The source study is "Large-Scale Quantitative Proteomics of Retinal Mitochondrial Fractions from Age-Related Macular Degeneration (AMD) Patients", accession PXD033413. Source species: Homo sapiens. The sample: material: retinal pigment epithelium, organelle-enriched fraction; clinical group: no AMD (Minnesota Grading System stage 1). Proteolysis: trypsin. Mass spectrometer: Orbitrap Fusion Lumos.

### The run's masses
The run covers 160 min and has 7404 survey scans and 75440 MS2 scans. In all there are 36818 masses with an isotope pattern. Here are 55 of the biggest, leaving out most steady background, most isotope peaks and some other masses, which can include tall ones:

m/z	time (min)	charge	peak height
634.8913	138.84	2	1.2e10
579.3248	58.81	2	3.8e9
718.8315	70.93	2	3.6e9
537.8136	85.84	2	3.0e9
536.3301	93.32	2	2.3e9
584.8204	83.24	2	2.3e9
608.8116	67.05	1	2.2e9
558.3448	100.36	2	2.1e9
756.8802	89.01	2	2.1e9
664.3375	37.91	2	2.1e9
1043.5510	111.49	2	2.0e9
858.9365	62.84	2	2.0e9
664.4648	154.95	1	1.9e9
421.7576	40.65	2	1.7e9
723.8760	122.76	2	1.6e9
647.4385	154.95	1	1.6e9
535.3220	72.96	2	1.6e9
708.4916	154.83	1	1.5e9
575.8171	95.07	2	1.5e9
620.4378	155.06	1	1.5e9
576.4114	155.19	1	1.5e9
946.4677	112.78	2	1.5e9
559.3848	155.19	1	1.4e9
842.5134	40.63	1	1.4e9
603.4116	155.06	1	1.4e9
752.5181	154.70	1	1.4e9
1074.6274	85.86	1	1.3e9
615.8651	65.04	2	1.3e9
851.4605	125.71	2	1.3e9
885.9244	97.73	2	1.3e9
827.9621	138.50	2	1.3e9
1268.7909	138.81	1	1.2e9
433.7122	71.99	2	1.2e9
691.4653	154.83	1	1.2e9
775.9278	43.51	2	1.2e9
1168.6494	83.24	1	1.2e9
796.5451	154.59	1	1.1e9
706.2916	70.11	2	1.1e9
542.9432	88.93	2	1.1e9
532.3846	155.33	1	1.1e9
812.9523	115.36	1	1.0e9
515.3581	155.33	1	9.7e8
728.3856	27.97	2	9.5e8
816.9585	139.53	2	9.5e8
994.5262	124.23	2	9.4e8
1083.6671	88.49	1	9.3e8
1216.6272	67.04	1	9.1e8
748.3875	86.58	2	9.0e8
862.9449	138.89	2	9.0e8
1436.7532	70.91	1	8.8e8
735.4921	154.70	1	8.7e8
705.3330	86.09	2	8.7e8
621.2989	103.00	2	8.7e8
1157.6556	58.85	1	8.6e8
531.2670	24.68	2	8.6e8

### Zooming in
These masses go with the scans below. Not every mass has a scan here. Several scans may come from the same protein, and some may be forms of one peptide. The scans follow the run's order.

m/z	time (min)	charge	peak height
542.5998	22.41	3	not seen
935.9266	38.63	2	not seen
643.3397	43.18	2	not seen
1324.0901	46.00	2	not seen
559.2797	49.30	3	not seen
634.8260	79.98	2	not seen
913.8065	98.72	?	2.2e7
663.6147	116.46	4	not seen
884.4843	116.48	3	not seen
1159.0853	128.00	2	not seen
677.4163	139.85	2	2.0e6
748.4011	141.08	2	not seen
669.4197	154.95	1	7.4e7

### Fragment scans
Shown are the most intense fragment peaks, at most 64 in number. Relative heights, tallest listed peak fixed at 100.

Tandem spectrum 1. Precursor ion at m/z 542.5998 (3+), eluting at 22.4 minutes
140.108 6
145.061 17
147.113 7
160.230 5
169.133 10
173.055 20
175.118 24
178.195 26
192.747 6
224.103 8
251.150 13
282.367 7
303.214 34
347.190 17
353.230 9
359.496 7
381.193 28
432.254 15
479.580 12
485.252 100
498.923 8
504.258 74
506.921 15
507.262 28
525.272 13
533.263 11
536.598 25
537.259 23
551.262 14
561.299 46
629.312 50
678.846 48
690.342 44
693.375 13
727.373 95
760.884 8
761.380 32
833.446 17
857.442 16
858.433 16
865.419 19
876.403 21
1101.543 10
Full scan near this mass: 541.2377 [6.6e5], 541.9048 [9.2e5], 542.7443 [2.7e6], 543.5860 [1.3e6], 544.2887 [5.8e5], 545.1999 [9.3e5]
Peak identities: 175.118 (y1 +R); 303.214 (y2 +K); 432.254 (y3 +E); 561.299 (y4 +E); 690.342 (y5 +E); 761.380 (y6 +A); 381.193 (y6^2); 876.403 (y7 +N(+0.98)); 551.262 (y9^2 +PQ); 629.312 (y10^2 +R); 678.846 (y11^2 +V); 727.373 (y12^2 +P); 485.252 (y12^3); 504.258 (y13^3 +G); 173.055 (b2 +DG); 865.419 (b8); 507.262 (b5-H2O); 145.061 (a2); 536.598 (precursor-H2O^3); 353.230 (int PVR)
Peptide call: DGPVRPQN(+0.98)AEEEKR, 99%
From: Zinc transporter SLC39A7 (SLC39A7, Q92504)

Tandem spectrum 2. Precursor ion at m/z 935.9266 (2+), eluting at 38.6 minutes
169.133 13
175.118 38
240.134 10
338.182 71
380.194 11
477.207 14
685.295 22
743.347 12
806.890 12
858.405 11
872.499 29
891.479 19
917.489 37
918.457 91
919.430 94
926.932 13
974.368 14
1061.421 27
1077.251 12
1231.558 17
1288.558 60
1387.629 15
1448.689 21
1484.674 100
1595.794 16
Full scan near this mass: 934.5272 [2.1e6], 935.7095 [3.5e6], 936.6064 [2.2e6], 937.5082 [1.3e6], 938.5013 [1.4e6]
Peak identities: 175.118 (y1 +R); 338.182 (y2 +Y); 685.295 (y5 +TMD); 1061.421 (y9); 1288.558 (y12 +GGL); 1387.629 (y13 +V); 1484.674 (y14 +P); 806.890 (y15^2 +K); 926.932 (precursor-H2O^2)
Peptide call: EEKPVGGLSSSDTMDYR, 99%
From: 1-phosphatidylinositol 4,5-bisphosphate phosphodiesterase epsilon-1 (PLCE1, Q9P212)

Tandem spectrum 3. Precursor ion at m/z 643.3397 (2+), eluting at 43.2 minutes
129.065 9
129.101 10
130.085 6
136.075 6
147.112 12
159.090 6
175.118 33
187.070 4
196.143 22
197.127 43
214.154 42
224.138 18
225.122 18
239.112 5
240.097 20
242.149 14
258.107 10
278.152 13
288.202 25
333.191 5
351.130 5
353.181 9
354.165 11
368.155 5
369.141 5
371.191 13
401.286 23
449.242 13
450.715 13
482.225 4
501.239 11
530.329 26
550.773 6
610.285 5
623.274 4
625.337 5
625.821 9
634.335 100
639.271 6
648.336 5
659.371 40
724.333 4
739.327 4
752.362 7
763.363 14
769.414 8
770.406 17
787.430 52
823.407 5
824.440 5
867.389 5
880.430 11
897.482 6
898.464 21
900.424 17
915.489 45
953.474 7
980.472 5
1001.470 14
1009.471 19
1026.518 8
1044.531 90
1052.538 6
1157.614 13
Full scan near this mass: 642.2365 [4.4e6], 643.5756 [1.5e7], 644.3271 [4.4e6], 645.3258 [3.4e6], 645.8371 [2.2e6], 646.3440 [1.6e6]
Peak identities: 175.118 (y1 +R); 288.202 (y2 +L); 401.286 (y3 +I); 530.329 (y4 +E); 659.371 (y5 +E); 787.430 (y6 +Q); 915.489 (y7 +Q); 1044.531 (y8 +E); 1157.614 (y9 +L); 242.149 (b2 +QL); 371.191 (b3 +E); 769.414 (y6-H2O); 770.406 (y6-NH3); 897.482 (y7-H2O); 898.464 (y7-NH3); 449.242 (y7-H2O^2); 1026.518 (y8-H2O); 224.138 (b2-H2O); 225.122 (b2-NH3); 353.181 (b3-H2O); 354.165 (b3-NH3); 482.225 (b4-NH3); 610.285 (b5-NH3); 739.327 (b6-NH3); 867.389 (b7-H2O); 980.472 (b8-H2O); 214.154 (a2); 634.335 (precursor-H2O^2); 240.097 (int EQ-H2O); 258.107 (int EQ)
Peptide call: QLEQQEEILR, 99%
From: Endoplasmic reticulum lectin 1 (ERLEC1, Q96DZ1)

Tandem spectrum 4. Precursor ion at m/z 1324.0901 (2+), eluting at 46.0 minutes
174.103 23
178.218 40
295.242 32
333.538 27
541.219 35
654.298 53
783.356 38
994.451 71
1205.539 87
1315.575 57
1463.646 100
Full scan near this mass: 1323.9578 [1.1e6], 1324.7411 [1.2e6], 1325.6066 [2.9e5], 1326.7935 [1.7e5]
Peak identities: 994.451 (y9); 1205.539 (y11 +PN); 1463.646 (y14 +GNS); 541.219 (b5); 654.298 (b6 +L); 783.356 (b7 +E); 1315.575 (precursor-NH3^2)
Peptide call: SVC(+57.02)GHLENTSVGNSPNPSSAENSFR, 90%
From: GRAM domain-containing protein 2B (GRAMD2B, Q96HH9)

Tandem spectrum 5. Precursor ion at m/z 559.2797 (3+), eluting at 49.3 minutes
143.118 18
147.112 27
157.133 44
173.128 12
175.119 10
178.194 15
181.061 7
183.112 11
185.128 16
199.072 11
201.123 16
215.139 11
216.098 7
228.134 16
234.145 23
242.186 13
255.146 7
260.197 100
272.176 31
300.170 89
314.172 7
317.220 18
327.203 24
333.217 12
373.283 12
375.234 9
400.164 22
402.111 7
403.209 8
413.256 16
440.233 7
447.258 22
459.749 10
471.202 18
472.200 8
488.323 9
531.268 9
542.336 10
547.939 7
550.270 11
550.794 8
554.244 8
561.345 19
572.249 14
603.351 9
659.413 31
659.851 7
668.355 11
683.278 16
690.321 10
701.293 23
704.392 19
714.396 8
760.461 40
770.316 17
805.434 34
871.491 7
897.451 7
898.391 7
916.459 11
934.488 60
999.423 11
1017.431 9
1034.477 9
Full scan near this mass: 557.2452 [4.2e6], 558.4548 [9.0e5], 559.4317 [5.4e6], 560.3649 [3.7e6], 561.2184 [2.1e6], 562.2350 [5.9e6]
Peak identities: 147.112 (y1 +K); 234.145 (y2 +S); 333.217 (y3 +V); 447.258 (y4 +N); 659.413 (y6 +VL); 760.461 (y7 +T); 400.164 (b3 +DFH); 471.202 (b4 +A); 572.249 (b5 +T); 701.293 (b6 +E); 1017.431 (b9 +SQT); 542.336 (y5-H2O); 871.491 (y8-NH3); 554.244 (b5-H2O); 683.278 (b6-H2O); 770.316 (b7-H2O); 999.423 (b9-H2O); 327.203 (int VLN)
Peptide call: DFHATESQTVLNVSK, 99%
From: GRAM domain-containing protein 2B (GRAMD2B, Q96HH9)

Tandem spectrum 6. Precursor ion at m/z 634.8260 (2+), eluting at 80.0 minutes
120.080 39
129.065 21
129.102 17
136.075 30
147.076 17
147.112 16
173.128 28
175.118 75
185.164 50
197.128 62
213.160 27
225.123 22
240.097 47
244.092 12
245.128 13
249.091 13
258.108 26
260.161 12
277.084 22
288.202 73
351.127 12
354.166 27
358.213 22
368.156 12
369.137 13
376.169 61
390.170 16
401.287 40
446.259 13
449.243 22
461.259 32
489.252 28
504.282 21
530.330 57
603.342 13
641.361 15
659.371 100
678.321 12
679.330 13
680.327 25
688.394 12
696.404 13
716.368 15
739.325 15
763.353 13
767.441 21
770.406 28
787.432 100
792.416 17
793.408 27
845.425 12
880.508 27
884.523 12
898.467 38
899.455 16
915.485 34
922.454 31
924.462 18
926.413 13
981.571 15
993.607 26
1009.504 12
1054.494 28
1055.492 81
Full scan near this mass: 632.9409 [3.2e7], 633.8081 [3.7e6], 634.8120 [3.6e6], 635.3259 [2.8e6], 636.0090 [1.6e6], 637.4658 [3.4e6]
Compared with scan 3, the neutral mass is about 17.03 Da lighter. Recurring here: that scan's y1, y2, y3, y4, y5, y6 and y7. Shifted by that mass: scan 3's b2 to 225.123, b3 to 354.166.
Peak identities: 175.118 (y1 +R); 288.202 (y2 +L); 401.287 (y3 +I); 530.330 (y4 +E); 659.371 (y5 +E); 787.432 (y6 +Q); 915.485 (y7 +Q); 225.123 (b2 +(-17.03)-QL); 354.166 (b3 +E); 739.325 (b6 +QQE); 641.361 (y5-H2O); 770.406 (y6-NH3); 898.467 (y7-NH3); 449.243 (y7-H2O^2); 197.128 (a2)
Peptide call: (-17.03)-QLEQQEEILR, 99%
From: Endoplasmic reticulum lectin 1 (ERLEC1, Q96DZ1)
Likely also present: M(+15.99)ELLAHLLGEK (2+, m/z 635.35): 147.112 (y1); 277.084 (b2); 390.170 (b3); 446.259 (y4); 696.404 (y6); 767.441 (y7); 993.607 (y9)

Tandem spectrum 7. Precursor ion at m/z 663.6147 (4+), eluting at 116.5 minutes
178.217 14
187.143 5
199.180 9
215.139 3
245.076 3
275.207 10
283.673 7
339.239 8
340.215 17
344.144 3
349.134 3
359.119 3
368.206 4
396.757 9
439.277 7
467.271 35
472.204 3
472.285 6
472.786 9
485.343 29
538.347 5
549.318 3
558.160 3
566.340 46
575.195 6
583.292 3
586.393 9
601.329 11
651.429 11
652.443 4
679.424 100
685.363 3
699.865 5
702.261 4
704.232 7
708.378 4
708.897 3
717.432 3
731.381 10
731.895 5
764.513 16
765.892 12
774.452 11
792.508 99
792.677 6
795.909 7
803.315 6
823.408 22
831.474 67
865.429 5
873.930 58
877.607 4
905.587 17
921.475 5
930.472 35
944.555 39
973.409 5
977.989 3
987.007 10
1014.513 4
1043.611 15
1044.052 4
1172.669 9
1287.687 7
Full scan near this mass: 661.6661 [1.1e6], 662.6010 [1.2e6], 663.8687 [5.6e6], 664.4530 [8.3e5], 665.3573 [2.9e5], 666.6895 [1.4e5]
Peak identities: 275.207 (y2 +KK); 485.343 (y4 +PL); 586.393 (y5 +T); 717.432 (y6 +M); 774.452 (y7 +G); 831.474 (y8 +G); 944.555 (y9 +L); 472.786 (y9^2); 1172.669 (y11 +EV); 1287.687 (y12 +D); 708.378 (y13^2 +Q); 765.892 (y14^2 +D); 823.408 (y15^2 +D); 873.930 (y16^2 +T); 930.472 (y17^2 +L); 987.007 (y18^2 +L); 368.206 (b3 +RPN); 467.271 (b4 +V); 566.340 (b5 +V); 283.673 (b5^2); 679.424 (b6 +L); 340.215 (b6^2); 792.508 (b7 +L); 396.757 (b7^2); 905.587 (b8 +L); 699.865 (y13-NH3^2); 921.475 (y17-H2O^2); 549.318 (b5-NH3); 731.381 (b13-H2O^2); 795.909 (b14-H2O^2); 439.277 (a4); 538.347 (a5); 651.429 (a6); 764.513 (a7); 187.143 (int LT-CO); 215.139 (int LT); 245.076 (int DE); 339.239 (int PLK); 344.144 (int DEV); 359.119 (int DDQ); 472.204 (int QDEV)
Peptide call: RPNVVLLLTDDQDEVLGGMTPLKK, 99%
From: N-acetylglucosamine-6-sulfatase (GNS, P15586)

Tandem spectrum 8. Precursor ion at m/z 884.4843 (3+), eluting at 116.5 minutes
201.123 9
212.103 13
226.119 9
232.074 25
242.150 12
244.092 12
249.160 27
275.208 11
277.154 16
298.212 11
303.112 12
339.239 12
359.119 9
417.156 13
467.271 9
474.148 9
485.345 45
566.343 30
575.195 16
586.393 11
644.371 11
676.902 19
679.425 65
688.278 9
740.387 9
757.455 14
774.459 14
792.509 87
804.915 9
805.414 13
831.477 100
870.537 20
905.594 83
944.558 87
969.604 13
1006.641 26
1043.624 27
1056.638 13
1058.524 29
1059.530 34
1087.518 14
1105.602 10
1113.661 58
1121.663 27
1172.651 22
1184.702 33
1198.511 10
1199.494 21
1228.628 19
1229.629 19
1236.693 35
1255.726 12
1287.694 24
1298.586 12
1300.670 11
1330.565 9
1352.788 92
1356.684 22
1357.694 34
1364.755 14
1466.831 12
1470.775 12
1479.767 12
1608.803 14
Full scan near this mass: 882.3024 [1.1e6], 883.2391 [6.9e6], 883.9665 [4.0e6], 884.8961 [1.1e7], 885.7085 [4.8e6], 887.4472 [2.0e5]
The same neutral mass as scan 7, at another charge and at about the same time. Shared peaks include scan 7's b8, y2, y4, y5, y7, y8, y9 and y12.
Peak identities: 275.208 (y2 +KK); 485.345 (y4 +PL); 586.393 (y5 +T); 774.459 (y7 +GM); 831.477 (y8 +G); 944.558 (y9 +L); 1043.624 (y10 +V); 1287.694 (y12 +DE); 467.271 (b4); 566.343 (b5 +V); 679.425 (b6 +L); 792.509 (b7 +L); 905.594 (b8 +L); 1006.641 (b9 +T); 1121.663 (b10 +D); 1236.693 (b11 +D); 1364.755 (b12 +Q); 1479.767 (b13 +D); 740.387 (b13^2); 1608.803 (b14 +E); 804.915 (b14^2); 212.103 (int PN); 244.092 (int DQ); 339.239 (int PLK); 359.119 (int DDQ); 474.148 (int DDQD); 805.414 (b14^2 iso1)
Peptide call: RPNVVLLLTDDQDEVLGGMTPLKK, 99%
From: N-acetylglucosamine-6-sulfatase (GNS, P15586)

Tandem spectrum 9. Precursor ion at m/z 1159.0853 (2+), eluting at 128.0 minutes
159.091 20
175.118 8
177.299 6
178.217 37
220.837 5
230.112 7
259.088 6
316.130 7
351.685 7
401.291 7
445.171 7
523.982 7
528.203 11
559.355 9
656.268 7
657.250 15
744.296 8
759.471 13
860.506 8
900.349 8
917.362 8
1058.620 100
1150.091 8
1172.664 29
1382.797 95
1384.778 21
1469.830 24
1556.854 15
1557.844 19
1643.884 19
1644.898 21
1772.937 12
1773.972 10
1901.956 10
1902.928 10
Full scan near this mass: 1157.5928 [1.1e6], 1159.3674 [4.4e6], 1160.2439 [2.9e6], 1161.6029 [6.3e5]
Peak identities: 175.118 (y1 +R); 401.291 (y3 +II); 559.355 (y5 +SA); 759.471 (y7 +SL); 860.506 (y8 +T); 1058.620 (y10 +PT); 1172.664 (y11 +N); 1382.797 (y13 +PL); 1469.830 (y14 +S); 1556.854 (y15 +S); 1643.884 (y16 +S); 1772.937 (y17 +E); 1901.956 (y18 +E); 230.112 (b2 +QT); 528.203 (b4-NH3); 656.268 (b5-H2O); 657.250 (b5-NH3); 917.362 (b8-H2O); 1150.091 (precursor-H2O^2); 316.130 (int WE); 445.171 (int WEE); 159.091 (W immonium); 1557.844 (y15 iso1); 1644.898 (y16 iso1)
Peptide call: QTWEESSSPLNPTTSLSAIIR, 99%
From: 1-phosphatidylinositol 4,5-bisphosphate phosphodiesterase epsilon-1 (PLCE1, Q9P212)

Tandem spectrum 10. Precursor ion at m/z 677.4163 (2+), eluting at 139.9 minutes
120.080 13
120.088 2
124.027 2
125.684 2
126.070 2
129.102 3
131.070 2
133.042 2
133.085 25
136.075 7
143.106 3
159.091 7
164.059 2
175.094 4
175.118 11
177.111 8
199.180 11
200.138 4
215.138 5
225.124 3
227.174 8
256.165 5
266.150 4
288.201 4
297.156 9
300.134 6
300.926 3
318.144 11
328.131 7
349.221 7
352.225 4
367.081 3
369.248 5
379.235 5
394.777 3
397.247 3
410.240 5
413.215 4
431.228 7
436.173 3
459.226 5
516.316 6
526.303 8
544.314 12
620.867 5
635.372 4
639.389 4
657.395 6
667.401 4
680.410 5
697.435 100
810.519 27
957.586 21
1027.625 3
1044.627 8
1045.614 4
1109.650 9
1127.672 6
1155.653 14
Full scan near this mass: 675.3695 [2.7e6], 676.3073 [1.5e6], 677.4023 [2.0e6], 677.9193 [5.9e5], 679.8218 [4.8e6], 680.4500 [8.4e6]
Peak identities: 175.118 (y1 +R); 288.201 (y2 +L); 697.435 (y6); 349.221 (y6^2); 810.519 (y7 +L); 957.586 (y8 +F); 1044.627 (y9 +S); 1127.672 (y10 +T(-18.01)); 620.867 (y11^2 +L); 227.174 (b2 +LL); 397.247 (b4 +T(-18.01)S); 544.314 (b5 +F); 657.395 (b6 +L); 680.410 (y6-NH3); 1109.650 (y10-H2O); 379.235 (b4-H2O); 526.303 (b5-H2O); 639.389 (b6-H2O); 199.180 (a2); 369.248 (a4); 516.316 (a5); 297.156 (int PAQ); 300.134 (int T(-18.01)SF-H2O); 318.144 (int T(-18.01)SF); 410.240 (int LPAQ); 431.228 (int LT(-18.01)SF); 120.080 (F immonium)
Peptide call: LLT(-18.01)SFLPAQLLR, 85%
From: Amino acid transporter heavy chain SLC3A2 (SLC3A2, P08195)

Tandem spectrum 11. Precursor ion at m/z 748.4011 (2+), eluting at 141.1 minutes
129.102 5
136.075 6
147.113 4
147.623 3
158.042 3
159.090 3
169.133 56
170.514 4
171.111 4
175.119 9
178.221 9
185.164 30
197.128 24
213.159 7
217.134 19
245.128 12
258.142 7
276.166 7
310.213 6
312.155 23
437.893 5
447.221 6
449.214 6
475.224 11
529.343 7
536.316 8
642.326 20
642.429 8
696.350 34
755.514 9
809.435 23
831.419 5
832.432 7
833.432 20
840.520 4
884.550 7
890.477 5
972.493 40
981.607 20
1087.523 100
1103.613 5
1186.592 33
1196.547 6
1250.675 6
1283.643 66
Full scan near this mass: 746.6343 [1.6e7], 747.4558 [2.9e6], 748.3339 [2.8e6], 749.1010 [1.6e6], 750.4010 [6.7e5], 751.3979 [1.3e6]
Peak identities: 175.119 (y1 +R); 276.166 (y2 +T); 536.316 (y4 +FL); 696.350 (y5 +C(+57.02)); 809.435 (y6 +L); 972.493 (y7 +Y); 1087.523 (y8 +D); 1186.592 (y9 +V); 1283.643 (y10 +P); 642.326 (y10^2); 213.159 (b2 +VL); 310.213 (b3 +P); 185.164 (a2); 169.133 (int PV-CO); 197.128 (int PV); 312.155 (int PVD); 136.075 (Y immonium)
Peptide call: VLPVDYLC(+57.02)FLTR, 99%
From: 1-phosphatidylinositol 4,5-bisphosphate phosphodiesterase epsilon-1 (PLCE1, Q9P212)

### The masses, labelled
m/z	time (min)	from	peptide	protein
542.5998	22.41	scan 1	DGPVRPQN(+0.98)AEEEKR	SLC39A7
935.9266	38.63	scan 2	EEKPVGGLSSSDTMDYR	PLCE1
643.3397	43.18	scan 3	QLEQQEEILR	ERLEC1
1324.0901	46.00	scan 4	SVC(+57.02)GHLENTSVGNSPNPSSAENSFR	GRAMD2B
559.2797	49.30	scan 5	DFHATESQTVLNVSK	GRAMD2B
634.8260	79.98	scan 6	(-17.03)-QLEQQEEILR	ERLEC1
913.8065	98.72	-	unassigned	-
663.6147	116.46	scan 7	RPNVVLLLTDDQDEVLGGMTPLKK	GNS
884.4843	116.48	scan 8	RPNVVLLLTDDQDEVLGGMTPLKK	GNS
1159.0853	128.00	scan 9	QTWEESSSPLNPTTSLSAIIR	PLCE1
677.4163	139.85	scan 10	LLT(-18.01)SFLPAQLLR	SLC3A2
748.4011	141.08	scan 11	VLPVDYLC(+57.02)FLTR	PLCE1
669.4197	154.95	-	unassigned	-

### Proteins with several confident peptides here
- Scans 2, 9 and 11: 3 peptides of 1-phosphatidylinositol 4,5-bisphosphate phosphodiesterase epsilon-1 (PLCE1, Q9P212). These scans cover residues 550-561, 1730-1750 and 2285-2301 of its 2302 residues.
- Scans 4 and 5: 2 peptides of GRAM domain-containing protein 2B (GRAMD2B, Q96HH9). These scans cover residues 212-236 and 283-297 of its 432 residues.